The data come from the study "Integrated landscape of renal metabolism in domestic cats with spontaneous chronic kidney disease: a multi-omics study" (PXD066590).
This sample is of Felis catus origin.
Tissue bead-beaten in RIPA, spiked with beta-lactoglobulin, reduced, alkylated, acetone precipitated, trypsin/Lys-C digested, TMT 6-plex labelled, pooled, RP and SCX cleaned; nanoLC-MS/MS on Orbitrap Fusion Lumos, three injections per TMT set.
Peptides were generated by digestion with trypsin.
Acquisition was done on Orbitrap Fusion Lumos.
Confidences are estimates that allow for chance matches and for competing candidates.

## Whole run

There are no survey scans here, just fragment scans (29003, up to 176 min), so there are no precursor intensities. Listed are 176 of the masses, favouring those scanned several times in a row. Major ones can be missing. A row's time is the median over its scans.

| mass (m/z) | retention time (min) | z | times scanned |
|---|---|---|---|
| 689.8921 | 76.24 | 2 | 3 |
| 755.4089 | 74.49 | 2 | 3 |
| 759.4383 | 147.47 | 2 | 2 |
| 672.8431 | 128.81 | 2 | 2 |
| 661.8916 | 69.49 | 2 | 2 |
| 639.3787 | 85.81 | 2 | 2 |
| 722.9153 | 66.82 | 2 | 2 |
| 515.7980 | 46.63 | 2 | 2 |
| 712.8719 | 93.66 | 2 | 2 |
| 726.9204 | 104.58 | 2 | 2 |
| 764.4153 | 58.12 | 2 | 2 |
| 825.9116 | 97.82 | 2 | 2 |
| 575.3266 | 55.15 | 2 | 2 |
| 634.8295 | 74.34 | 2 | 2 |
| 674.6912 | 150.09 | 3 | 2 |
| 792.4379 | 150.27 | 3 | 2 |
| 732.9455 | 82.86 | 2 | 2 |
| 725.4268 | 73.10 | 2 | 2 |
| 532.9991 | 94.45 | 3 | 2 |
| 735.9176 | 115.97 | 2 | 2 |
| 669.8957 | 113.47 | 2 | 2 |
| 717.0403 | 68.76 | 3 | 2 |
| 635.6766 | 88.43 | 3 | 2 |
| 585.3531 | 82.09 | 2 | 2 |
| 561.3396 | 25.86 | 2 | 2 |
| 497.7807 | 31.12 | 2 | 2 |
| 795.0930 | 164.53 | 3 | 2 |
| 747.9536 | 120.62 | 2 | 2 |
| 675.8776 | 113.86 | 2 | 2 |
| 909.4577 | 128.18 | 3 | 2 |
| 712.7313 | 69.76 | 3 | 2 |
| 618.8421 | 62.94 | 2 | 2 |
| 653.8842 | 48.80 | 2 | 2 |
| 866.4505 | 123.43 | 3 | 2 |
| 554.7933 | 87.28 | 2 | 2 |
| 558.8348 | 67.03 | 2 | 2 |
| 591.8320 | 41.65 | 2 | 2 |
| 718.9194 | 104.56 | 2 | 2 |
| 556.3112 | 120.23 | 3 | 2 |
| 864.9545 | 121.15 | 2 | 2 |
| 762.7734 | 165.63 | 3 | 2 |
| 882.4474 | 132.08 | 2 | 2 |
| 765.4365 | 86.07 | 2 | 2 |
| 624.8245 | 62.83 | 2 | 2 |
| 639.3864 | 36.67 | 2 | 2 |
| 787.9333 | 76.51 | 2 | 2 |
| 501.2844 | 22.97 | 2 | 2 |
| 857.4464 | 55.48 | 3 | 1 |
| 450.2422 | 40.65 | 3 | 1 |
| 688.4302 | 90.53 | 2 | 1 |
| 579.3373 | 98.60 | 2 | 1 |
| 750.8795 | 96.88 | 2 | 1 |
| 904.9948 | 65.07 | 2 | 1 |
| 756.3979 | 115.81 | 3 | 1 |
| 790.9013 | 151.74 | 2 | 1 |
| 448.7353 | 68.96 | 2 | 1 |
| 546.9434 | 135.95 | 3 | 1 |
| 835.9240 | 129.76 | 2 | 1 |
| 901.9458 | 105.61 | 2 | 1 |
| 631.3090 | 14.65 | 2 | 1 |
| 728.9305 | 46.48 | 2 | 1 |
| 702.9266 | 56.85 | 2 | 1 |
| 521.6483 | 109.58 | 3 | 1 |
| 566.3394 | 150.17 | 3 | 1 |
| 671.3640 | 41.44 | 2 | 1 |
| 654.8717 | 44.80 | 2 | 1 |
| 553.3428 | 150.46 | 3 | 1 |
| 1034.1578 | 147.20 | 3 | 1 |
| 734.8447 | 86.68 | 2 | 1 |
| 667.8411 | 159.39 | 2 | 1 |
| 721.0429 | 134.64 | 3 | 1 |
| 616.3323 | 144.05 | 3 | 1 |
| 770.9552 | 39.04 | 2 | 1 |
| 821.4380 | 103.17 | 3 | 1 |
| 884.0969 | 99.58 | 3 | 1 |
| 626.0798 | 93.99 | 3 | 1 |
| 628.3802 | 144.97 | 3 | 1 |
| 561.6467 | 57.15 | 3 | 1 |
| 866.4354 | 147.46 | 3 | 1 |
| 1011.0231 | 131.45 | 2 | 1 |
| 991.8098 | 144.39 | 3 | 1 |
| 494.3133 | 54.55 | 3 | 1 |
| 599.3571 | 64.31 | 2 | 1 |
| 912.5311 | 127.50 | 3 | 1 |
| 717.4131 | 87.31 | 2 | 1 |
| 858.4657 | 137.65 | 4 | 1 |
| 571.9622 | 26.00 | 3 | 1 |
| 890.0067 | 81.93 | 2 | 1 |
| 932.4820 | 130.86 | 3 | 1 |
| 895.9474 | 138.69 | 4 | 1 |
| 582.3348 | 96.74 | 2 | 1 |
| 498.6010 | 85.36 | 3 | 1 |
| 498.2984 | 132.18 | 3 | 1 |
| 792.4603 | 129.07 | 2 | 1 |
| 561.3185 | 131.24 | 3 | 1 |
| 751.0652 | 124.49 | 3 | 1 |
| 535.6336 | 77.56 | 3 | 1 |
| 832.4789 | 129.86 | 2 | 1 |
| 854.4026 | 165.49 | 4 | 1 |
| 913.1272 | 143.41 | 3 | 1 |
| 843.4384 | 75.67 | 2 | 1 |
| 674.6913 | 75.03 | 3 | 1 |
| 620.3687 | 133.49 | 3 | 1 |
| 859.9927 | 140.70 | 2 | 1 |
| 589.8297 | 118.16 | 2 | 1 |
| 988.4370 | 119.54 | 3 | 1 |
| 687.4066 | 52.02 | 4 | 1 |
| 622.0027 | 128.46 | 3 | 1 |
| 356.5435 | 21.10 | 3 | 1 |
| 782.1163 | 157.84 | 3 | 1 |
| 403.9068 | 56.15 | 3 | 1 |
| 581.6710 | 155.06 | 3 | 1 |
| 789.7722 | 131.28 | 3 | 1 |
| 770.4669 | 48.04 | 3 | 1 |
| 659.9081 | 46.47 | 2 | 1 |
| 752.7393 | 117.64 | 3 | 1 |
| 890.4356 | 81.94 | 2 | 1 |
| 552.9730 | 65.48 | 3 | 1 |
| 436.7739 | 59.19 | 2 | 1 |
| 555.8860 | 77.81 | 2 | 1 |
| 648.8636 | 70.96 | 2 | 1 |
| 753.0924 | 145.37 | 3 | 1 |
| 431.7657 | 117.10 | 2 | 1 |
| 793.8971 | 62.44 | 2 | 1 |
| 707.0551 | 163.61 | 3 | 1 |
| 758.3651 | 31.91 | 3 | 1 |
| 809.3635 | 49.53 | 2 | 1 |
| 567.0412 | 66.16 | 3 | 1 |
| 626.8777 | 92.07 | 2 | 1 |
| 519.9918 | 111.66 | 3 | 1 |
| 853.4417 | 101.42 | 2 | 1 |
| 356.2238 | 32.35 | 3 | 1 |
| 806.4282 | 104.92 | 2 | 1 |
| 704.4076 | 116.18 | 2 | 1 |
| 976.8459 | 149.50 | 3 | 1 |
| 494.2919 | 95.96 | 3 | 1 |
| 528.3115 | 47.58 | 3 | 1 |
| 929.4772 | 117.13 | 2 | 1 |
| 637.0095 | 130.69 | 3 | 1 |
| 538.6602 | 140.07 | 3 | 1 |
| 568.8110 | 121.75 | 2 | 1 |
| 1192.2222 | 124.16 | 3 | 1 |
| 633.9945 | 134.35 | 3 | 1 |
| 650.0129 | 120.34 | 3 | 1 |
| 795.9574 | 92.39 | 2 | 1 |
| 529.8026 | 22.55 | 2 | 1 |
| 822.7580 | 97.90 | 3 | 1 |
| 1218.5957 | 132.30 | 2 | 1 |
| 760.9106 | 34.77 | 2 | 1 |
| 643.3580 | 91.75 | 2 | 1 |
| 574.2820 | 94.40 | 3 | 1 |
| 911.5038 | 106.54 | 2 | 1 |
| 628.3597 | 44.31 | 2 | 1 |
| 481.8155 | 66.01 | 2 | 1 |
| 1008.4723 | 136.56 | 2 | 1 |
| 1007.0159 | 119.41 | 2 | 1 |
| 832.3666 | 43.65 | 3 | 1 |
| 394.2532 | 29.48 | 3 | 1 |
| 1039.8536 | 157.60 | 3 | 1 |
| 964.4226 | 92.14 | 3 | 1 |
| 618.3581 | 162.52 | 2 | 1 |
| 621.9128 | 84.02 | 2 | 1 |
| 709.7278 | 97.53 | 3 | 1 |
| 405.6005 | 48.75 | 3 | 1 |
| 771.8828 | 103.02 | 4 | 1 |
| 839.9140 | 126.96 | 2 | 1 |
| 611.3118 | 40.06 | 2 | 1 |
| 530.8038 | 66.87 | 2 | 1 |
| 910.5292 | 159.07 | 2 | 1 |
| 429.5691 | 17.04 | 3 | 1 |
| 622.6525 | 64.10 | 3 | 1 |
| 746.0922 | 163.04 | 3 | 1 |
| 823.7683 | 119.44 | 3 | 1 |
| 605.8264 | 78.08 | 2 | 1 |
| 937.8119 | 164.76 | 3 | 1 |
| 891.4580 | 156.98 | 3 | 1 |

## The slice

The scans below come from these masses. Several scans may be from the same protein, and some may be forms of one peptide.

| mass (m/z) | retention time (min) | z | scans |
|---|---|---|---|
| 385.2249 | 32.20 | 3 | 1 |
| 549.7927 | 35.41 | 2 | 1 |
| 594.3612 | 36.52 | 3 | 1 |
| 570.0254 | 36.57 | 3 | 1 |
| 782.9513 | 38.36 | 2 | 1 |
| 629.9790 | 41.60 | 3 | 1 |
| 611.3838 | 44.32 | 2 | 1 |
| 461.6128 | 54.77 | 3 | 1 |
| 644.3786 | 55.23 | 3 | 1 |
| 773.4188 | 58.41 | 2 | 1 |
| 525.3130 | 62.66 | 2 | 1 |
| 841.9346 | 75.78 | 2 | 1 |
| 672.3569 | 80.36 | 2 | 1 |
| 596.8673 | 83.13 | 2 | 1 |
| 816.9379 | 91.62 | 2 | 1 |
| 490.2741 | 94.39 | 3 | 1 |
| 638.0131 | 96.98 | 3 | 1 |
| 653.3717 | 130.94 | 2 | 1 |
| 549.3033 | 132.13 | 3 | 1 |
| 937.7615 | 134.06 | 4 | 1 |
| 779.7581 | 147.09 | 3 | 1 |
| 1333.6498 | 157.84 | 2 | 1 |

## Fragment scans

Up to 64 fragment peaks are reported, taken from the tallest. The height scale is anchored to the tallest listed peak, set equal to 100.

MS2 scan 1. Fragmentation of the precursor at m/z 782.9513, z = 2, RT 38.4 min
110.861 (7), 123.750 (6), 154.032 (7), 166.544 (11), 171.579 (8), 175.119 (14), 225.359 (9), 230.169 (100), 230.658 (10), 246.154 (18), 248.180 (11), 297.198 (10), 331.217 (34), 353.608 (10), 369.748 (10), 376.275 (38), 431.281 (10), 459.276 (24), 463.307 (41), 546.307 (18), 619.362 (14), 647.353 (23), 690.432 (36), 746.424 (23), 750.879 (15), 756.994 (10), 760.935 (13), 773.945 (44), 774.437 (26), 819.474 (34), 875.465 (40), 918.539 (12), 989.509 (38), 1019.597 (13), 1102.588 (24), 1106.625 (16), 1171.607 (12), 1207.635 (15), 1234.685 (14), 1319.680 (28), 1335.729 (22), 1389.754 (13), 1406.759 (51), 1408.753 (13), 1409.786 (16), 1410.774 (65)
Assigned peaks: 376.275 -> y1 | 463.307 -> y2 | 690.432 -> y4 | 819.474 -> y5 | 918.539 -> y6 | 1019.597 -> y7 | 1106.625 -> y8 | 1234.685 -> y9 | 331.217 -> b1 | 459.276 -> b2 | 546.307 -> b3 | 647.353 -> b4 | 746.424 -> b5 | 875.465 -> b6 | 989.509 -> b7 | 1102.588 -> b8 | 1171.607 -> b9-18 | 431.281 -> a2 | 619.362 -> a4 | 773.945 -> p-18^2 | 774.437 -> p-17^2 | 230.169 -> cleaved tag
Rank 1: (tmt)-TQSTVENLSK(tmt)
Assignment confidence: very high

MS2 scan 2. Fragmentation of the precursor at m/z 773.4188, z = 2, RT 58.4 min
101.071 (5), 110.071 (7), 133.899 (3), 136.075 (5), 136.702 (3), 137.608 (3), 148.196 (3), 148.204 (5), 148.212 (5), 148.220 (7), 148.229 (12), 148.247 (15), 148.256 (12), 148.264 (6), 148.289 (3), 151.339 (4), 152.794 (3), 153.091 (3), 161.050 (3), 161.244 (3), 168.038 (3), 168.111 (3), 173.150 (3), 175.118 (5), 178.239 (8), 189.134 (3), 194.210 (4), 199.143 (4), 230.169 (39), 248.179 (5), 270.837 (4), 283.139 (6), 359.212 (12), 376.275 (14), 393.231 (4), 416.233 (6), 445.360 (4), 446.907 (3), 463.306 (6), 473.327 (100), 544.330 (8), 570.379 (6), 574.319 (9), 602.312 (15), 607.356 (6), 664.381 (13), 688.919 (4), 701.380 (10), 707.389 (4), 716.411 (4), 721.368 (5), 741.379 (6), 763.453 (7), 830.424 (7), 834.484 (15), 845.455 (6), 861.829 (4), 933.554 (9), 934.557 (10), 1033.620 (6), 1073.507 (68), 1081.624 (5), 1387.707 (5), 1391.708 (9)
Assigned peaks: 376.275 -> y1 | 473.327 -> y2 | 716.411 -> y4 | 845.455 -> y5 | 359.212 -> b1 | 416.233 -> b2 | 602.312 -> b3 | 701.380 -> b4 | 830.424 -> b5 | 1073.507 -> b7 | 574.319 -> a3 | 101.071 -> imm Q | 230.169 -> cleaved tag
Rank 1: (tmt)-EGWVEQDPK(tmt)
Assignment confidence: very high

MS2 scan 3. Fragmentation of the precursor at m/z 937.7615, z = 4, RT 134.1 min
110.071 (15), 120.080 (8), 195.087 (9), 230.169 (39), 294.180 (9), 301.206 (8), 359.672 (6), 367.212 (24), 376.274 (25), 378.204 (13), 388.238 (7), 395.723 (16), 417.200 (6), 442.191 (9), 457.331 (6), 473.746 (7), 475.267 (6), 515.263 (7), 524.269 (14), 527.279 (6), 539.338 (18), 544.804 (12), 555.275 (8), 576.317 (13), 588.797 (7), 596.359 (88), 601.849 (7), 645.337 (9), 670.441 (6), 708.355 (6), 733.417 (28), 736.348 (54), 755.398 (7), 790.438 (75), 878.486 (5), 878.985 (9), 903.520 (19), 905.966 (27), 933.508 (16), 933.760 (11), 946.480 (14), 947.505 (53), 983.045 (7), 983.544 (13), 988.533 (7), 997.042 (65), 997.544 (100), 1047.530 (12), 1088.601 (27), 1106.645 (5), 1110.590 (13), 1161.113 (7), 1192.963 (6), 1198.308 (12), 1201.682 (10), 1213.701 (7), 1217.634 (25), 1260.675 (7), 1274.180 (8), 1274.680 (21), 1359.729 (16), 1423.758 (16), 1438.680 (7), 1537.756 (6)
Assigned peaks: 376.274 -> y1 | 539.338 -> y2 | 596.359 -> y3 | 733.417 -> y4 | 367.212 -> y4^2 | 790.438 -> y5 | 395.723 -> y5^2 | 903.520 -> y6 | 1088.601 -> y8 | 544.804 -> y8^2 | 1201.682 -> y9 | 878.486 -> y14^2 | 1106.645 -> y16^2 | 301.206 -> b1 | 388.238 -> b2 | 475.267 -> b3 | 576.317 -> b4 | 736.348 -> b5 | 946.480 -> b7 | 1047.530 -> b8 | 947.505 -> b13^2 | 997.042 -> b14^2 | 1217.634 -> b18^2 | 1274.180 -> b19^2 | 988.533 -> b14-17^2 | 708.355 -> a5 | 933.508 -> p-17^4 | 195.087 -> internal GH | 442.191 -> internal PETN | 457.331 -> internal VK(tmt) | 555.275 -> internal PETNI | 670.441 -> internal NVK(tmt)V | 110.071 -> imm H | 120.080 -> imm F | 230.169 -> cleaved tag | 878.985 -> y14^2 13C | 933.760 -> p-17^4 13C | 997.544 -> b14^2 13C | 1274.680 -> b19^2 13C
Rank 1: (tmt)-ASSTC(cam)PLTFENVK(tmt)VPETNILGQIGHGYK(tmt)
Assignment confidence: very high

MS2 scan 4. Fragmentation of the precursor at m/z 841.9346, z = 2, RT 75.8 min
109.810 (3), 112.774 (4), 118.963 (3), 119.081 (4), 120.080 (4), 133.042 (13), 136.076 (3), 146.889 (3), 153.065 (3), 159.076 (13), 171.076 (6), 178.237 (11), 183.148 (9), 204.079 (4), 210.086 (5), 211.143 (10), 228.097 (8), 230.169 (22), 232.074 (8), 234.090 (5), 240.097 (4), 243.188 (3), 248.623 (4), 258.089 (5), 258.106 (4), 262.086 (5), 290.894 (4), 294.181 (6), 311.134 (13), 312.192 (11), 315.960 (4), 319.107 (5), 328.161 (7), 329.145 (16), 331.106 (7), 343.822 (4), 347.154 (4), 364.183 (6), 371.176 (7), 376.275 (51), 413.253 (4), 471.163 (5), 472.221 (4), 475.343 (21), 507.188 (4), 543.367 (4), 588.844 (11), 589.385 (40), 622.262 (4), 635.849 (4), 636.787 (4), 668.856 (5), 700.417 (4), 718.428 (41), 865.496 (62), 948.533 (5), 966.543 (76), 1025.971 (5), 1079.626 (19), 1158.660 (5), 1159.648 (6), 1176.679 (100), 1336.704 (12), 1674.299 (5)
Assigned peaks: 376.275 -> y1 | 475.343 -> y2 | 589.385 -> y3 | 718.428 -> y4 | 865.496 -> y5 | 966.543 -> y6 | 1079.626 -> y7 | 1176.679 -> y8 | 588.844 -> y8^2 | 1336.704 -> y9 | 668.856 -> y9^2 | 159.076 -> b2 | 347.154 -> b4 | 507.188 -> b5 | 700.417 -> y4-18 | 948.533 -> y6-18 | 1158.660 -> y8-18 | 1159.648 -> y8-17 | 228.097 -> b3-18 | 329.145 -> b4-18 | 183.148 -> internal PL-28 | 211.143 -> internal PL | 234.090 -> internal TC(cam)-28 | 258.089 -> internal C(cam)P | 262.086 -> internal TC(cam) | 294.181 -> internal PLT-18 | 312.192 -> internal PLT | 371.176 -> internal C(cam)PL | 472.221 -> internal TC(cam)PL | 120.080 -> imm F | 133.042 -> imm C(cam) | 230.169 -> cleaved tag
Rank 1: ASSTC(cam)PLTFENVK(tmt)
Assignment confidence: very high

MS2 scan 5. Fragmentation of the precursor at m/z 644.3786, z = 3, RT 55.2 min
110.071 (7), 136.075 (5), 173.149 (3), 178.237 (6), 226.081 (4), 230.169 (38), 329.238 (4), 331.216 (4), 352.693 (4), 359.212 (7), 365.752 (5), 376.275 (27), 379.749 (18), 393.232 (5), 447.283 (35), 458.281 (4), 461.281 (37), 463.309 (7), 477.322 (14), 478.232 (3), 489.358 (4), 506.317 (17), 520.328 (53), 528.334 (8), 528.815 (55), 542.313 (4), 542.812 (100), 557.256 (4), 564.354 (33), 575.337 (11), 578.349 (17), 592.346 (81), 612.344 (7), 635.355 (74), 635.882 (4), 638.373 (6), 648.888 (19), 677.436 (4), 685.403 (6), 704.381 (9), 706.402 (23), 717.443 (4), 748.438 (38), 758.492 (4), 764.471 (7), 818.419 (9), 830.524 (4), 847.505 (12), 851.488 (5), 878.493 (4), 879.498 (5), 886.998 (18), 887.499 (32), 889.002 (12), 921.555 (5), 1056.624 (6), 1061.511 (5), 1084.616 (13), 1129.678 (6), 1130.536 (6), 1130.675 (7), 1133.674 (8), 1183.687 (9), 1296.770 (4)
Assigned peaks: 376.275 -> y1 | 463.309 -> y2 | 520.328 -> y3 | 635.355 -> y4 | 748.438 -> y5 | 847.505 -> y6 | 758.492 -> b3 | 379.749 -> b3^2 | 921.555 -> b4 | 461.281 -> b4^2 | 1084.616 -> b5 | 542.812 -> b5^2 | 1183.687 -> b6 | 592.346 -> b6^2 | 1296.770 -> b7 | 648.888 -> b7^2 | 706.402 -> b8^2 | 1056.624 -> a5 | 638.373 -> p-18^3 | 136.075 -> imm Y | 230.169 -> cleaved tag
Rank 1: (tmt)-K(tmt)GNYYVIN(deam)GSK(tmt)
Assignment confidence: very high

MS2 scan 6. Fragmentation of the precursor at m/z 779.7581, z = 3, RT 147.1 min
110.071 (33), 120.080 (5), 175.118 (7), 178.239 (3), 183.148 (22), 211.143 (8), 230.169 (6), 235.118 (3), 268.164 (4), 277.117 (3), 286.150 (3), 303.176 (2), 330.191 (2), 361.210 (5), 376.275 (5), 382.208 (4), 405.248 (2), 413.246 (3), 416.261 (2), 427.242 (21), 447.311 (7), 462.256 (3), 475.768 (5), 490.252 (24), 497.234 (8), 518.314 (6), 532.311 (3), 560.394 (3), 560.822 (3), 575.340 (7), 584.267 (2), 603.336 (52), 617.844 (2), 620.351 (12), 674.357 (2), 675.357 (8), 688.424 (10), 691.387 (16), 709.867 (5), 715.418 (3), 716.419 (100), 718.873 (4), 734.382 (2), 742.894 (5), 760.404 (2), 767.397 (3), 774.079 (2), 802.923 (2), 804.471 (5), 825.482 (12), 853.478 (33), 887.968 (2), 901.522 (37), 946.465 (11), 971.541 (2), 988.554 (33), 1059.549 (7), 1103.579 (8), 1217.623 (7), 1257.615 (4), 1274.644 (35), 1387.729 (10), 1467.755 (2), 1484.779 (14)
Assigned peaks: 175.118 -> y1 | 303.176 -> y2 | 416.261 -> y3 | 620.351 -> y5 | 691.387 -> y6 | 804.471 -> y7 | 901.522 -> y8 | 988.554 -> y9 | 1103.579 -> y10 | 1217.623 -> y11 | 1274.644 -> y12 | 1387.729 -> y13 | 1484.779 -> y14 | 742.894 -> y14^2 | 361.210 -> b1 | 490.252 -> b2 | 603.336 -> b3 | 716.419 -> b4 | 853.478 -> b5 | 427.242 -> b5^2 | 475.768 -> b6^2 | 532.311 -> b7^2 | 560.822 -> b8^2 | 617.844 -> b9^2 | 675.357 -> b10^2 | 718.873 -> b11^2 | 767.397 -> b12^2 | 887.968 -> b15^2 | 286.150 -> y2-17 | 674.357 -> y6-17 | 1257.615 -> y12-17 | 1467.755 -> y14-17 | 734.382 -> y14-17^2 | 709.867 -> b11-18^2 | 462.256 -> a2 | 575.340 -> a3 | 688.424 -> a4 | 825.482 -> a5 | 774.079 -> p-17^3 | 183.148 -> internal PL-28 | 211.143 -> internal PL | 235.118 -> internal HP | 268.164 -> internal PLG | 382.208 -> internal PLGN | 497.234 -> internal PLGND | 584.267 -> internal PLGNDS | 110.071 -> imm H | 120.080 -> imm F | 230.169 -> cleaved tag
Rank 1: (tmt)-MELLHPLGNDSPIAGFLQR
Assignment confidence: very high

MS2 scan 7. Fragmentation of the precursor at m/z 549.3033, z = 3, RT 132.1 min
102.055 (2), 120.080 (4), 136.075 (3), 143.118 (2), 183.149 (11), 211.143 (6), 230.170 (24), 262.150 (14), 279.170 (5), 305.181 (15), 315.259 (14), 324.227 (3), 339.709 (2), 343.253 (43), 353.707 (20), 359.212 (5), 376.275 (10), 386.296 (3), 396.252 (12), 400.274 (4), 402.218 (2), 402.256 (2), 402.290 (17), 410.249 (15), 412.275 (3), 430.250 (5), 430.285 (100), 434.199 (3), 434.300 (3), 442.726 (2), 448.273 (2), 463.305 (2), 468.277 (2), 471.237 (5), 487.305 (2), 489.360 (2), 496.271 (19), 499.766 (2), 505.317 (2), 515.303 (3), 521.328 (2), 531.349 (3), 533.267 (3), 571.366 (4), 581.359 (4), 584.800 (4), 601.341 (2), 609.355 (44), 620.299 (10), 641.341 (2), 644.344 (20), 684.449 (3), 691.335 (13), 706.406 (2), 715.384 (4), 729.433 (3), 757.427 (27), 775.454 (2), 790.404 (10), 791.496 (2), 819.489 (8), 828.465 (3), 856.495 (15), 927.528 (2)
Assigned peaks: 262.150 -> y2 | 434.199 -> y4 | 533.267 -> y5 | 620.299 -> y6 | 691.335 -> y7 | 790.404 -> y8 | 402.218 -> b2 | 515.303 -> b3 | 644.344 -> b4 | 757.427 -> b5 | 856.495 -> b6 | 487.305 -> a3 | 729.433 -> a5 | 102.055 -> imm E | 230.170 -> cleaved tag
Rank 1: (tmt)-DGIELVVASVGDSR
Assignment confidence: very high

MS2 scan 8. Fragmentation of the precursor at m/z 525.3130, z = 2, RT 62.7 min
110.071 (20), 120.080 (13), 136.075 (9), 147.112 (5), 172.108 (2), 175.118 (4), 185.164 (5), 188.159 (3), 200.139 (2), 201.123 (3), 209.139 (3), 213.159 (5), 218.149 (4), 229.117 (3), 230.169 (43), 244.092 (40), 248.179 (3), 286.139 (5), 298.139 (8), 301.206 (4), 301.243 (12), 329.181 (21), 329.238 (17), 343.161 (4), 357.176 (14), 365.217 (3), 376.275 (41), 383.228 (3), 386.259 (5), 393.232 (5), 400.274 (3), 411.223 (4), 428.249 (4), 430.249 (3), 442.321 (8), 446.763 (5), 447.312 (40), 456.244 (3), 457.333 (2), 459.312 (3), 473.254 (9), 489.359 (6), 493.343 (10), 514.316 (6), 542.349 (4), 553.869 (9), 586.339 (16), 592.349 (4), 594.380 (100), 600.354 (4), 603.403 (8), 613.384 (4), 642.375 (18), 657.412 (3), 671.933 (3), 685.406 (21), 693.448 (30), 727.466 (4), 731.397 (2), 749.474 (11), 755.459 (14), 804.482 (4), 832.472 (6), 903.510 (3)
Assigned peaks: 376.275 -> y1 | 447.312 -> y2 | 594.380 -> y3 | 693.448 -> y4 | 244.092 -> b3 | 357.176 -> b4 | 456.244 -> b5 | 329.181 -> a4 | 428.249 -> a5 | 185.164 -> internal LV-28 | 201.123 -> internal DL-28 | 213.159 -> internal LV | 229.117 -> internal DL | 286.139 -> internal GDL | 120.080 -> imm F | 230.169 -> cleaved tag
Rank 1: AGDLVFAK(tmt)
Assignment confidence: very high

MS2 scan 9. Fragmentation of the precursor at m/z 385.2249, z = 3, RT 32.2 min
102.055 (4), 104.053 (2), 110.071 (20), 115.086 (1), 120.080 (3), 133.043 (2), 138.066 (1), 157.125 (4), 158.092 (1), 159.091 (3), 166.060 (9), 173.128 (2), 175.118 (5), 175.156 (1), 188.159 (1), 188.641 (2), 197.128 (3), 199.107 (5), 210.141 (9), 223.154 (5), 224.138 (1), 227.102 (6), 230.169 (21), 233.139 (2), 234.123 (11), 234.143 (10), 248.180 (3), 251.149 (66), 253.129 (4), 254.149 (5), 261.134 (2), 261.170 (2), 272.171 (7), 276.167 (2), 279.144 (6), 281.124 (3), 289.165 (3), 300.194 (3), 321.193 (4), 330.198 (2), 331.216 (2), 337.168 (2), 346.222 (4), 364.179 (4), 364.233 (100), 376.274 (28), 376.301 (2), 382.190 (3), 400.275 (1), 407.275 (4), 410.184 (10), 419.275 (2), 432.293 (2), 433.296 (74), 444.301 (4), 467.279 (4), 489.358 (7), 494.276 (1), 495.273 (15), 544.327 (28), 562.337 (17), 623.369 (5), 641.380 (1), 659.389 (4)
Assigned peaks: 376.274 -> y1 | 188.641 -> y1^2 | 433.296 -> y2 | 562.337 -> y3 | 659.389 -> y4 | 330.198 -> y4^2 | 251.149 -> b2 | 364.233 -> b3 | 495.273 -> b4 | 544.327 -> y3-18 | 641.380 -> y4-18 | 321.193 -> y4-18^2 | 233.139 -> b2-18 | 346.222 -> b3-18 | 223.154 -> a2 | 467.279 -> a4 | 199.107 -> internal PE-28 | 227.102 -> internal PE | 382.190 -> internal HLM | 102.055 -> imm E | 104.053 -> imm M | 110.071 -> imm H | 230.169 -> cleaved tag
Rank 1: LHLMPEGK(tmt)
Assignment confidence: very high

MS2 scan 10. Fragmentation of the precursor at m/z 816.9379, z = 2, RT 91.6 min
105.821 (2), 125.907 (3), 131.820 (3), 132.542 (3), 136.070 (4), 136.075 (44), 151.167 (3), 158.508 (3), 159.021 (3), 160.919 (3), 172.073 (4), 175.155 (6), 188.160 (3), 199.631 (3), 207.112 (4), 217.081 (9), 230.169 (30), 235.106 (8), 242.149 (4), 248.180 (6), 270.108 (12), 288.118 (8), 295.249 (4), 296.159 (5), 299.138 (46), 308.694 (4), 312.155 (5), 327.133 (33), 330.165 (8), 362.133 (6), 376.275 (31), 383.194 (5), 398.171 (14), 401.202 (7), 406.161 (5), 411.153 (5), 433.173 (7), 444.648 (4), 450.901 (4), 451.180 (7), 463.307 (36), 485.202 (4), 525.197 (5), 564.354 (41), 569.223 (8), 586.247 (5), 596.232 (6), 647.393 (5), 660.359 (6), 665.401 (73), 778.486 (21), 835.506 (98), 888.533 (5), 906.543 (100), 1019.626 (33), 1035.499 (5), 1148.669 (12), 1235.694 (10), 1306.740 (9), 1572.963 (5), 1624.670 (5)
Assigned peaks: 376.275 -> y1 | 463.307 -> y2 | 564.354 -> y3 | 665.401 -> y4 | 778.486 -> y5 | 835.506 -> y6 | 906.543 -> y7 | 1019.626 -> y8 | 1148.669 -> y9 | 1235.694 -> y10 | 1306.740 -> y11 | 327.133 -> b2 | 398.171 -> b3 | 485.202 -> b4 | 647.393 -> y4-18 | 888.533 -> y7-18 | 596.232 -> b5-18 | 299.138 -> a2 | 207.112 -> internal YA-28 | 217.081 -> internal SE | 235.106 -> internal YA | 242.149 -> internal IAG | 270.108 -> internal ASE-18 | 288.118 -> internal ASE | 312.155 -> internal SEI-18 | 330.165 -> internal SEI | 401.202 -> internal ASEI | 451.180 -> internal YASE | 136.075 -> imm Y | 230.169 -> cleaved tag
Rank 1: YYASEIAGLTTSK(tmt)
Assignment confidence: very high

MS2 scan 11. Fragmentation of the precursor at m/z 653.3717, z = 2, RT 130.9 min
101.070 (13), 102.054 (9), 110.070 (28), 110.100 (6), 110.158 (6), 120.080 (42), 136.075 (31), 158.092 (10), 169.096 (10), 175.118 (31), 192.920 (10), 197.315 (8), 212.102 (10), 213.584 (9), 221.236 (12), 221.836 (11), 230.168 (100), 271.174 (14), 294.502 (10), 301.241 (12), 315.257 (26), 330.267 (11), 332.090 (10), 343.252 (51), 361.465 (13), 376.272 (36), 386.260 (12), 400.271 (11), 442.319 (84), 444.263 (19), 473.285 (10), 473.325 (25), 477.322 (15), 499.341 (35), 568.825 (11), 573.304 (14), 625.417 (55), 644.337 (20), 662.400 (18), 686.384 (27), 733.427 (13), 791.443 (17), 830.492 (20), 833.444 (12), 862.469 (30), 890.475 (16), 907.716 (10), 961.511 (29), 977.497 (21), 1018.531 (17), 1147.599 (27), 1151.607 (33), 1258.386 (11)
Assigned peaks: 175.118 -> y1 | 473.285 -> y4 | 733.427 -> y6 | 862.469 -> y7 | 977.497 -> y8 | 444.263 -> b2 | 573.304 -> b3 | 686.384 -> b4 | 833.444 -> b5 | 890.475 -> b6 | 1018.531 -> b7 | 158.092 -> y1-17 | 271.174 -> y2-17 | 301.241 -> a1 | 101.070 -> imm Q | 102.054 -> imm E | 120.080 -> imm F | 230.168 -> cleaved tag
Rank 1: (tmt)-VDEIFGQLR
Assignment confidence: very high

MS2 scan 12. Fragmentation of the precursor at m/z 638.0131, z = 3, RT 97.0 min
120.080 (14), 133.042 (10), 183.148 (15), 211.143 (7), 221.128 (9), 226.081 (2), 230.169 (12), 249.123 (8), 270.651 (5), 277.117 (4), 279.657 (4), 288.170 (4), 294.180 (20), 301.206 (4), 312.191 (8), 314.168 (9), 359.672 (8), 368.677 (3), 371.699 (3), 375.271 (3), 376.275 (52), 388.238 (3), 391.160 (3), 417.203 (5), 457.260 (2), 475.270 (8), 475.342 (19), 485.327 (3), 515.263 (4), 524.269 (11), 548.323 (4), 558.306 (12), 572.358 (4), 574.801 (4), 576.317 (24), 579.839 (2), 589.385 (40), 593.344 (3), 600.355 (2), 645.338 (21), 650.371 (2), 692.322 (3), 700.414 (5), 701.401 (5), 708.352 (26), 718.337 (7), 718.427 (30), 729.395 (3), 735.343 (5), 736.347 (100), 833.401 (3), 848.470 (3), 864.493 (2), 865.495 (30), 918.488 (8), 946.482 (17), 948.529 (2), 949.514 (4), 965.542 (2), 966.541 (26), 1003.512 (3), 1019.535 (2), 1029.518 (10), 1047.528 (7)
Against scan 4, this peptide measures about 229.16 Da heavier. The peaks in common include that scan's y1, y2, y3, y4, y5 and y6. Moved by the same mass: that scan's b2 to 388.238, b4 to 576.317, b5 to 736.347.
Assigned peaks: 376.275 -> y1 | 475.342 -> y2 | 589.385 -> y3 | 718.427 -> y4 | 865.495 -> y5 | 966.541 -> y6 | 301.206 -> b1 | 388.238 -> b2 | 475.270 -> b3 | 576.317 -> b4 | 736.347 -> b5 | 833.401 -> b6 | 946.482 -> b7 | 1047.528 -> b8 | 572.358 -> y3-17 | 700.414 -> y4-18 | 701.401 -> y4-17 | 848.470 -> y5-17 | 948.529 -> y6-18 | 949.514 -> y6-17 | 579.839 -> y8-18^2 | 457.260 -> b3-18 | 558.306 -> b4-18 | 718.337 -> b5-18 | 1029.518 -> b8-18 | 548.323 -> a4 | 708.352 -> a5 | 918.488 -> a7 | 1019.535 -> a8 | 183.148 -> internal PL-28 | 211.143 -> internal PL | 221.128 -> internal TF-28 | 249.123 -> internal TF | 277.117 -> internal FE | 294.180 -> internal PLT-18 | 312.191 -> internal PLT | 391.160 -> internal FEN | 120.080 -> imm F | 133.042 -> imm C(cam) | 230.169 -> cleaved tag
Rank 1: (tmt)-ASSTC(cam)PLTFENVK(tmt)
Assignment confidence: very high

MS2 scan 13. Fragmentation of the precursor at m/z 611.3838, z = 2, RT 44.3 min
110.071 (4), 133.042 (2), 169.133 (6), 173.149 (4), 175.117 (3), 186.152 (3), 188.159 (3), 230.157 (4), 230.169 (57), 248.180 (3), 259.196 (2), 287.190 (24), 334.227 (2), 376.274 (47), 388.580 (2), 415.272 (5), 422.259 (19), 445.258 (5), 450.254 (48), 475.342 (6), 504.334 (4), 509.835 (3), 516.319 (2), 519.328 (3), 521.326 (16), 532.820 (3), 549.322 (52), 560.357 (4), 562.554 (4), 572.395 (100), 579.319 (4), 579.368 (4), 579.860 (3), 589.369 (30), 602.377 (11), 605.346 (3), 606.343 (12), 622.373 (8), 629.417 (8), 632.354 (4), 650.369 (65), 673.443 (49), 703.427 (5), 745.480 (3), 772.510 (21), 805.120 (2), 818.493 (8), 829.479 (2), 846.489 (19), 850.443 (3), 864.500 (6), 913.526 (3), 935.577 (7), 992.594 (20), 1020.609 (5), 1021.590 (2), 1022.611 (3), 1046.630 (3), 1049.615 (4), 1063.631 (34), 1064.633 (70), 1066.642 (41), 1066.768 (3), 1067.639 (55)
Assigned peaks: 376.274 -> y1 | 475.342 -> y2 | 572.395 -> y3 | 673.443 -> y4 | 772.510 -> y5 | 935.577 -> y6 | 287.190 -> b1 | 450.254 -> b2 | 549.322 -> b3 | 650.369 -> b4 | 846.489 -> b6 | 632.354 -> b4-18 | 259.196 -> a1 | 422.259 -> a2 | 521.326 -> a3 | 622.373 -> a4 | 818.493 -> a6 | 602.377 -> p-18^2 | 230.169 -> cleaved tag
Rank 1: (tmt)-GYVTPVK(tmt)
Assignment confidence: very high

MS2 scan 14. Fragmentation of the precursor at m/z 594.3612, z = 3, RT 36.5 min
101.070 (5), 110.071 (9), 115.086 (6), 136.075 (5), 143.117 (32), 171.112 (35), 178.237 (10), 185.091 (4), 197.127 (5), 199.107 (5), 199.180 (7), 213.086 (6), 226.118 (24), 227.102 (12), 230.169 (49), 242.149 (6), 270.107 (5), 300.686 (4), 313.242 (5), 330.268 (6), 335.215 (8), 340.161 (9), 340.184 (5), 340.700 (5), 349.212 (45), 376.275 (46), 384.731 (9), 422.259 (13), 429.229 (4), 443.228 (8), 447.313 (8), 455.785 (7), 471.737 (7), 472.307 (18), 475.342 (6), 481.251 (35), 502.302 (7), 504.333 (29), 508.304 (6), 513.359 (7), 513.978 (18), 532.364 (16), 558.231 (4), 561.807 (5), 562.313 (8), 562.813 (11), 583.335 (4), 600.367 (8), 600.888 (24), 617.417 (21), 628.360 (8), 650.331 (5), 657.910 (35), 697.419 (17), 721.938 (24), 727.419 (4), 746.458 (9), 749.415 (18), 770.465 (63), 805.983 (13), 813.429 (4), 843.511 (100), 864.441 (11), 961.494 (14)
Assigned peaks: 376.275 -> y1 | 504.333 -> y2 | 617.417 -> y3 | 746.458 -> y4 | 843.511 -> y5 | 422.259 -> y5^2 | 600.888 -> y6^2 | 657.910 -> y7^2 | 721.938 -> y8^2 | 770.465 -> y9^2 | 513.978 -> y9^3 | 805.983 -> y10^2 | 171.112 -> b2 | 242.149 -> b3 | 143.117 -> a2 | 199.107 -> internal PE-28 | 226.118 -> internal PQ | 227.102 -> internal PE | 340.161 -> internal PQN | 340.184 -> internal PEL | 472.307 -> internal NK(tmt) | 600.367 -> internal QNK(tmt) | 697.419 -> internal PQNK(tmt) | 101.070 -> imm Q | 230.169 -> cleaved tag
Rank 1: GLAPQNK(tmt)PELQK(tmt)
Assignment confidence: very high

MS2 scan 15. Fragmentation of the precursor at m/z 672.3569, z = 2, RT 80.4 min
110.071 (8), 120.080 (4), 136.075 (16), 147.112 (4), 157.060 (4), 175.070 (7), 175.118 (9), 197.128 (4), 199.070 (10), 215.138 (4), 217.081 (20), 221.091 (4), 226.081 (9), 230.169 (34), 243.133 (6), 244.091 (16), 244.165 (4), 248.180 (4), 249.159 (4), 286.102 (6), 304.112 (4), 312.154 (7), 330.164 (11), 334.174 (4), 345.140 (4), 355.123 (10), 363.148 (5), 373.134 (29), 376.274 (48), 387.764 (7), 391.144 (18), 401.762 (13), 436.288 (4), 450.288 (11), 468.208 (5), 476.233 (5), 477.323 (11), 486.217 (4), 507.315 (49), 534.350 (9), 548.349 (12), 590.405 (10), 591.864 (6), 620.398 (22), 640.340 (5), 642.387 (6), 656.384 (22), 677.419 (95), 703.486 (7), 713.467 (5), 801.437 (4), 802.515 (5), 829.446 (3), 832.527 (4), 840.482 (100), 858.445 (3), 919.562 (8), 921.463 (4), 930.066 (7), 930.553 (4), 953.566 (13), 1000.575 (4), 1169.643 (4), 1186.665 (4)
Assigned peaks: 376.274 -> y1 | 507.315 -> y2 | 620.398 -> y3 | 677.419 -> y4 | 840.482 -> y5 | 953.566 -> y6 | 1169.643 -> y8 | 175.070 -> b2 | 391.144 -> b4 | 157.060 -> b2-18 | 244.091 -> b3-18 | 373.134 -> b4-18 | 486.217 -> b5-18 | 363.148 -> a4 | 199.070 -> internal SE-18 | 215.138 -> internal EI-28 | 217.081 -> internal SE | 221.091 -> internal YG | 243.133 -> internal EI | 286.102 -> internal SSE-18 | 304.112 -> internal SSE | 312.154 -> internal SEI-18 | 330.164 -> internal SEI | 334.174 -> internal IYG | 136.075 -> imm Y | 230.169 -> cleaved tag
Rank 1: SSSEIYGLMK(tmt)
Assignment confidence: very high

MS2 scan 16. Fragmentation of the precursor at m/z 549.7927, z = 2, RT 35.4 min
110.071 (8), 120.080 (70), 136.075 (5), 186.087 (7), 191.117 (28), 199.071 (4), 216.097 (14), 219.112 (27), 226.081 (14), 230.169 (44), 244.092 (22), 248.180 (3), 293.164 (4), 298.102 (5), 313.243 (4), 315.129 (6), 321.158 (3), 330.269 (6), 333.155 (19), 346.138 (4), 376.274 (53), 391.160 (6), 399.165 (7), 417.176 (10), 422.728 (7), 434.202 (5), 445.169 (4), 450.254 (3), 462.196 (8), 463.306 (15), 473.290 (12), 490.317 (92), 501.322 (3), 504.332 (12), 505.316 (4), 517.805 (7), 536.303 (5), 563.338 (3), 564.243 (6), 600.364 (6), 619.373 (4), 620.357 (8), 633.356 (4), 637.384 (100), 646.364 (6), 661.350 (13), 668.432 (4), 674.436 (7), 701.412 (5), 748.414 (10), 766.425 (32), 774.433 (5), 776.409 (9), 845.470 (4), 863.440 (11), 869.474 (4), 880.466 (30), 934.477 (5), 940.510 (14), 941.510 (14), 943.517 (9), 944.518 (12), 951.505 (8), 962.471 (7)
Assigned peaks: 376.274 -> y1 | 490.317 -> y2 | 637.384 -> y3 | 766.425 -> y4 | 880.466 -> y5 | 951.505 -> y6 | 219.112 -> b2 | 333.155 -> b3 | 462.196 -> b4 | 473.290 -> y2-17 | 619.373 -> y3-18 | 620.357 -> y3-17 | 748.414 -> y4-18 | 863.440 -> y5-17 | 934.477 -> y6-17 | 445.169 -> b4-17 | 191.117 -> a2 | 434.202 -> a4 | 186.087 -> internal AN | 216.097 -> internal NE-28 | 226.081 -> internal NE-18 | 244.092 -> internal NE | 315.129 -> internal ANE | 391.160 -> internal NEF | 120.080 -> imm F | 230.169 -> cleaved tag
Rank 1: FANEFNK(tmt)
Assignment confidence: very high

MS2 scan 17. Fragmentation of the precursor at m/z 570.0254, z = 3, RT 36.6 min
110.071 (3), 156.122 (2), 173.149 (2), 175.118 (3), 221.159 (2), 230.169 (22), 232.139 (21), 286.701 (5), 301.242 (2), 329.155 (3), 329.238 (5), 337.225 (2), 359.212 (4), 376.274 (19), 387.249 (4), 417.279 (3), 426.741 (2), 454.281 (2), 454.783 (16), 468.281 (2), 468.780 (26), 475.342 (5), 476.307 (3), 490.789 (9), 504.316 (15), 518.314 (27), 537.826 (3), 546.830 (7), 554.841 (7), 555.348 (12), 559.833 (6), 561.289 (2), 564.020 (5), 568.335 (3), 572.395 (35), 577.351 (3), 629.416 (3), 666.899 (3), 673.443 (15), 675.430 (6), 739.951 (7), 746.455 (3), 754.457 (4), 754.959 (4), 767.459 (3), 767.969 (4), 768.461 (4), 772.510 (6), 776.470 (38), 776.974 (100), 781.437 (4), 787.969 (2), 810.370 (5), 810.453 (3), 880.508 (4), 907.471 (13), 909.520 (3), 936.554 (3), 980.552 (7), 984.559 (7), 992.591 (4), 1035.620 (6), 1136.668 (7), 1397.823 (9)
Compared with scan 13, the neutral mass is about 486.30 Da heavier. Shared peaks include that scan's y1, y2, y3, y4 and y5. Moved by the same mass: that scan's b2 to 936.554 (b4 here), b3 to 1035.620 (b5 here), b4 to 1136.668 (b6 here).
Assigned peaks: 376.274 -> y1 | 475.342 -> y2 | 572.395 -> y3 | 286.701 -> y3^2 | 673.443 -> y4 | 337.225 -> y4^2 | 772.510 -> y5 | 992.591 -> y7 | 675.430 -> y8^2 | 359.212 -> b1 | 387.249 -> b3^2 | 936.554 -> b4 | 468.780 -> b4^2 | 1035.620 -> b5 | 518.314 -> b5^2 | 1136.668 -> b6 | 666.899 -> b8^2 | 559.833 -> b6-18^2 | 564.020 -> p-18^3 | 230.169 -> cleaved tag
Rank 1: (tmt)-EK(tmt)GYVTPVK(tmt)
Assignment confidence: very high

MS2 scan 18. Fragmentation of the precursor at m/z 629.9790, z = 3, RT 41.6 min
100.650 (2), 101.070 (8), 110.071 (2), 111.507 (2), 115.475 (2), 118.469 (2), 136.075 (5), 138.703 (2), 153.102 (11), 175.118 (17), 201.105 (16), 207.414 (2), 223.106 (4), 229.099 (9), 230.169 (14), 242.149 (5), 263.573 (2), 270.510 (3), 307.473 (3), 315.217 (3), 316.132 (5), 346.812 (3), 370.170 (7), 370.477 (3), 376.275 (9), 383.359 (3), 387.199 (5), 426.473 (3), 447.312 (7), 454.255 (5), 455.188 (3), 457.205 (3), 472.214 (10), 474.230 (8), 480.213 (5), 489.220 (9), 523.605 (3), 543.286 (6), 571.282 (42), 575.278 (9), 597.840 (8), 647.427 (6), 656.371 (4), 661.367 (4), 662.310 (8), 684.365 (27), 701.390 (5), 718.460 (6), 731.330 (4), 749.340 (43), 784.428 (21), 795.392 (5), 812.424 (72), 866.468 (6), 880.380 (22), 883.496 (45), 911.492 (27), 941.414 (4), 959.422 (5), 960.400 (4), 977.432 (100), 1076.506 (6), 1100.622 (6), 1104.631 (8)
Assigned peaks: 175.118 -> y1 | 387.199 -> y3 | 474.230 -> y4 | 575.278 -> y5 | 662.310 -> y6 | 749.340 -> y7 | 880.380 -> y8 | 977.432 -> y9 | 489.220 -> y9^2 | 1076.506 -> y10 | 472.214 -> b4 | 571.282 -> b5 | 684.365 -> b6 | 812.424 -> b7 | 911.492 -> b8 | 370.170 -> y3-17 | 457.205 -> y4-17 | 731.330 -> y7-18 | 959.422 -> y9-18 | 960.400 -> y9-17 | 480.213 -> y9-18^2 | 455.188 -> b4-17 | 795.392 -> b7-17 | 543.286 -> a5 | 656.371 -> a6 | 784.428 -> a7 | 883.496 -> a8 | 201.105 -> internal PM-28 | 229.099 -> internal PM | 242.149 -> internal LQ | 316.132 -> internal PMS | 101.070 -> imm Q
Rank 1: RGEEVLQVPMSSTSPDR
Assignment confidence: very high

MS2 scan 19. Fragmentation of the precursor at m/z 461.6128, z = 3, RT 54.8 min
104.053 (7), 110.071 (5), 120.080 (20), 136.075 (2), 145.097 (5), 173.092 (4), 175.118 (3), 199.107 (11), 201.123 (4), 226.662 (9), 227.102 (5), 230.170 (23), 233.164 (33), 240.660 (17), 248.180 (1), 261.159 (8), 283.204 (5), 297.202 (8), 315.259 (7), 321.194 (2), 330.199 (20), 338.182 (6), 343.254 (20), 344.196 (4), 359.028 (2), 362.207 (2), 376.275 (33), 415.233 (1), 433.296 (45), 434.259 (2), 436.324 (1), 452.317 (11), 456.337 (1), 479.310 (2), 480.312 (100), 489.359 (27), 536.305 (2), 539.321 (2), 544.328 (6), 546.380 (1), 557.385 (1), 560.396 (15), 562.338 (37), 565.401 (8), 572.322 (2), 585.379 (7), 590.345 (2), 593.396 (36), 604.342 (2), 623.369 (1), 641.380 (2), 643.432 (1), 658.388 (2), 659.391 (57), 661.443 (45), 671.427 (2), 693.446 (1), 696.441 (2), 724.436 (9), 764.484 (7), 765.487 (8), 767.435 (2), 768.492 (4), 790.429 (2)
Relative to scan 9, the neutral mass is about 229.16 Da heavier. Shared peaks include that scan's y1, y2, y3, y4 and y4^2. Shifted by that mass: that scan's b2 to 480.312, b3 to 593.396, b4 to 724.436.
Assigned peaks: 376.275 -> y1 | 433.296 -> y2 | 562.338 -> y3 | 659.391 -> y4 | 330.199 -> y4^2 | 790.429 -> y5 | 343.254 -> b1 | 480.312 -> b2 | 240.660 -> b2^2 | 593.396 -> b3 | 297.202 -> b3^2 | 724.436 -> b4 | 544.328 -> y3-18 | 641.380 -> y4-18 | 321.194 -> y4-18^2 | 315.259 -> a1 | 452.317 -> a2 | 565.401 -> a3 | 696.441 -> a4 | 199.107 -> internal PE-28 | 227.102 -> internal PE | 104.053 -> imm M | 110.071 -> imm H | 230.170 -> cleaved tag
Rank 1: (tmt)-LHLMPEGK(tmt)
Assignment confidence: very high

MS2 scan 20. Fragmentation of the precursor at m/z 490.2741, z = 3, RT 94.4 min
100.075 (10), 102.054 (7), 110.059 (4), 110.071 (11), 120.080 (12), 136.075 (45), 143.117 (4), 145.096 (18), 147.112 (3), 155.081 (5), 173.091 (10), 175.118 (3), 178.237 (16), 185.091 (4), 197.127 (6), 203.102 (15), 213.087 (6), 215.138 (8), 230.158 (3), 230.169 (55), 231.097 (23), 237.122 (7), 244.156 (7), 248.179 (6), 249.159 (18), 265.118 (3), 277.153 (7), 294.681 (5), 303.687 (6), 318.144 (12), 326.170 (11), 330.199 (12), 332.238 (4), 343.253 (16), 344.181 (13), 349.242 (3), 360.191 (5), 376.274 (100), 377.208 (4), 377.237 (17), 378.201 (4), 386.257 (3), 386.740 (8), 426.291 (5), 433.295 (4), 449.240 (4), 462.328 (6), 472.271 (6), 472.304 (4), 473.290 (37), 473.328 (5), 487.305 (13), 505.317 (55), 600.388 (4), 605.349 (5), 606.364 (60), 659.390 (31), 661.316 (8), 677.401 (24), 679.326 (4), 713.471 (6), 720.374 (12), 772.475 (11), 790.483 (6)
Assigned peaks: 376.274 -> y1 | 505.317 -> y2 | 606.364 -> y3 | 303.687 -> y3^2 | 677.401 -> y4 | 790.483 -> y5 | 173.091 -> b2 | 449.240 -> b4 | 679.326 -> b6 | 487.305 -> y2-18 | 244.156 -> y2-18^2 | 294.681 -> y3-18^2 | 659.390 -> y4-18 | 330.199 -> y4-18^2 | 772.475 -> y5-18 | 386.740 -> y5-18^2 | 155.081 -> b2-18 | 318.144 -> b3-18 | 661.316 -> b6-18 | 145.096 -> a2 | 197.127 -> internal LT-18 | 203.102 -> internal TE-28 | 213.087 -> internal TE-18 | 215.138 -> internal LT | 231.097 -> internal TE | 237.122 -> internal TY-28 | 249.159 -> internal YL-28 | 265.118 -> internal TY | 277.153 -> internal YL | 326.170 -> internal LTE-18 | 344.181 -> internal LTE | 360.191 -> internal TYL-18 | 378.201 -> internal TYL | 102.054 -> imm E | 136.075 -> imm Y | 230.169 -> cleaved tag
Rank 1: ATYLTELATEK(tmt)
Assignment confidence: very high

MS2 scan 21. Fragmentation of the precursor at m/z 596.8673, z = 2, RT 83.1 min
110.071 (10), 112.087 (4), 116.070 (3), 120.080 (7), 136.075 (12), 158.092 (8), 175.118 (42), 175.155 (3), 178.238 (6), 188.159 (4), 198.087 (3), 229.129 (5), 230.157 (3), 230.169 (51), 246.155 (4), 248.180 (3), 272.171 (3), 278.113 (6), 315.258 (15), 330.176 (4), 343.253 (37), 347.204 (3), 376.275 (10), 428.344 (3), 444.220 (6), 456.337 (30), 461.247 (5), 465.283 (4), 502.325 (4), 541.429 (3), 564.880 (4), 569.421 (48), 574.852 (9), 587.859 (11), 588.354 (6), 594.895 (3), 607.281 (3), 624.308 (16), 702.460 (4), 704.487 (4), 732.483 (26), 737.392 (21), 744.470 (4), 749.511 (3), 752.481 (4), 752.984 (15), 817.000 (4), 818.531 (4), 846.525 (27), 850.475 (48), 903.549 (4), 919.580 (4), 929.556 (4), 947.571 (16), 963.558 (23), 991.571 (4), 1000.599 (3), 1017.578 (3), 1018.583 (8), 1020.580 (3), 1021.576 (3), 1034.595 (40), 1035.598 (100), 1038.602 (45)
Assigned peaks: 175.118 -> y1 | 246.155 -> y2 | 347.204 -> y3 | 461.247 -> y4 | 624.308 -> y5 | 737.392 -> y6 | 850.475 -> y7 | 343.253 -> b1 | 456.337 -> b2 | 569.421 -> b3 | 732.483 -> b4 | 846.525 -> b5 | 947.571 -> b6 | 158.092 -> y1-17 | 229.129 -> y2-17 | 330.176 -> y3-17 | 444.220 -> y4-17 | 607.281 -> y5-17 | 929.556 -> b6-18 | 1000.599 -> b7-18 | 315.258 -> a1 | 428.344 -> a2 | 541.429 -> a3 | 704.487 -> a4 | 818.531 -> a5 | 919.580 -> a6 | 587.859 -> p-18^2 | 588.354 -> p-17^2 | 278.113 -> internal YN | 112.087 -> imm R-17 | 136.075 -> imm Y | 230.169 -> cleaved tag
Rank 1: (tmt)-LLIYNTAR
Assignment confidence: very high

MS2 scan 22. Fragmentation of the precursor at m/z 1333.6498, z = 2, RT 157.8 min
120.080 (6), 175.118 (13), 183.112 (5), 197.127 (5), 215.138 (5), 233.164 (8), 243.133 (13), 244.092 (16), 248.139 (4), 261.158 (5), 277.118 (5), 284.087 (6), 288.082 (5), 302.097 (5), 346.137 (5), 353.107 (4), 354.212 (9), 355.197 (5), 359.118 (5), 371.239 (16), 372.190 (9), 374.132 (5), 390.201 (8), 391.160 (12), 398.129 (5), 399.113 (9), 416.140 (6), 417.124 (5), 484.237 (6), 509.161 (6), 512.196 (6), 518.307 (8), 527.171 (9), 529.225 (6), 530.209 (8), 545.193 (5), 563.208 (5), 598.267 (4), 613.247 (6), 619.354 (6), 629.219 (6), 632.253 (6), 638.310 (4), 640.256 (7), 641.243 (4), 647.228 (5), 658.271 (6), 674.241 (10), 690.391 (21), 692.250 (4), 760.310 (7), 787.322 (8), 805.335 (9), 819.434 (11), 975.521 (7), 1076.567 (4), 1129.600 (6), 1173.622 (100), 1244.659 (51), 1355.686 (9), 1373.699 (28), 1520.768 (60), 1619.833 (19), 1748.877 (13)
Assigned peaks: 175.118 -> y1 | 371.239 -> y3 | 518.307 -> y4 | 619.354 -> y5 | 690.391 -> y6 | 819.434 -> y7 | 975.521 -> y9 | 1076.567 -> y10 | 1173.622 -> y11 | 1244.659 -> y12 | 1373.699 -> y13 | 1520.768 -> y14 | 1619.833 -> y15 | 1748.877 -> y16 | 243.133 -> b2 | 530.209 -> b5 | 658.271 -> b6 | 805.335 -> b7 | 354.212 -> y3-17 | 1355.686 -> y13-18 | 512.196 -> b5-18 | 640.256 -> b6-18 | 641.243 -> b6-17 | 787.322 -> b7-18 | 215.138 -> a2 | 197.127 -> internal PV | 233.164 -> internal FL-28 | 244.092 -> internal DQ | 261.158 -> internal FL | 277.118 -> internal FE | 284.087 -> internal EGD-18 | 288.082 -> internal GDD | 302.097 -> internal EGD | 355.197 -> internal PTGV | 359.118 -> internal DDQ | 372.190 -> internal FLE-18 | 390.201 -> internal FLE | 391.160 -> internal DQF | 416.140 -> internal GDDQ | 417.124 -> internal EGDD | 484.237 -> internal PTGVE | 120.080 -> imm F
Rank 1: LEGDDQFLEVFEAPTGVEATFPVR
Assignment confidence: very high

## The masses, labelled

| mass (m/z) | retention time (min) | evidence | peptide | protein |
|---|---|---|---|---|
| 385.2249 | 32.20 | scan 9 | LHLMPEGK(tmt) | BPHL |
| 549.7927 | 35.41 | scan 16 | FANEFNK(tmt) | BPHL |
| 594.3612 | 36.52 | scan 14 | GLAPQNK(tmt)PELQK(tmt) | FAM107B |
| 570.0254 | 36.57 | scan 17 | (tmt)-EK(tmt)GYVTPVK(tmt) | Cathepsin L1 (A0ABI7WP54) |
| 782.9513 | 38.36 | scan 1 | (tmt)-TQSTVENLSK(tmt) | glycerol kinase (A0ABI7YSC8) |
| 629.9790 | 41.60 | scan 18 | RGEEVLQVPMSSTSPDR | A1BG |
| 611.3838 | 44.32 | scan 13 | (tmt)-GYVTPVK(tmt) | Cathepsin L1 (A0ABI7WP54) |
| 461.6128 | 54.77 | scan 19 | (tmt)-LHLMPEGK(tmt) | BPHL |
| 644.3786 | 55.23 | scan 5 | (tmt)-K(tmt)GNYYVIN(deam)GSK(tmt) | ACADSB |
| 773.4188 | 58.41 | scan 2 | (tmt)-EGWVEQDPK(tmt) | glycerol kinase (A0ABI7YSC8) |
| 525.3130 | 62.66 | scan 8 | AGDLVFAK(tmt) | HDGFL3 |
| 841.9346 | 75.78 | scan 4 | ASSTC(cam)PLTFENVK(tmt) | ACADSB |
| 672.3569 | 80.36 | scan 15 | SSSEIYGLMK(tmt) | glycerol kinase (A0ABI7YSC8) |
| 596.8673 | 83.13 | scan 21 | (tmt)-LLIYNTAR | ACADSB |
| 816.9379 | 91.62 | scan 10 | YYASEIAGLTTSK(tmt) | ACADSB |
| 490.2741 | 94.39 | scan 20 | ATYLTELATEK(tmt) | ACADSB |
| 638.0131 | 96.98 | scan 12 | (tmt)-ASSTC(cam)PLTFENVK(tmt) | ACADSB |
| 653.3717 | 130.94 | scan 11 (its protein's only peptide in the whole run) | (tmt)-VDEIFGQLR | GAR1 (rests on one peptide) |
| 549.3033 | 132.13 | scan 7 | (tmt)-DGIELVVASVGDSR | PPM1K |
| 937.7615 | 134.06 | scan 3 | (tmt)-ASSTC(cam)PLTFENVK(tmt)VPETNILGQIGHGYK(tmt) | ACADSB |
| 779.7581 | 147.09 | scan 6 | (tmt)-MELLHPLGNDSPIAGFLQR | MCEE |
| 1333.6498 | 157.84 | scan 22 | LEGDDQFLEVFEAPTGVEATFPVR | A1BG |

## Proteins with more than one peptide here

- Scans 1, 2 and 15: 3 peptides of glycerol kinase (GK, A0ABI7YSC8). These scans cover residues 50-58, 147-156 and 263-272 of its 613 residues.
- Scans 3, 4, 5, 10, 12, 20 and 21: 6 peptides of Short/branched chain specific acyl-CoA dehydrogenase, mitochondrial (ACADSB, A0ABI7X857). These scans cover residues 196-206, 231-241, 293-320, 384-391 and 408-420 of its 468 residues.
- Scans 9, 16 and 19: 2 peptides of AB hydrolase-1 domain-containing protein (BPHL, A0ABI7ZMW6). These scans cover residues 264-271 and 278-284 of its 291 residues.
- Scans 13 and 17: 2 peptides of Cathepsin L1 (LOC101086605, A0ABI7WP54). These scans cover residues 122-130 of its 355 residues.
- Scans 18 and 22: 2 peptides of Ig-like domain-containing protein (A1BG, A0ABI8APP3). These scans cover residues 155-178 and 249-265 of its 503 residues.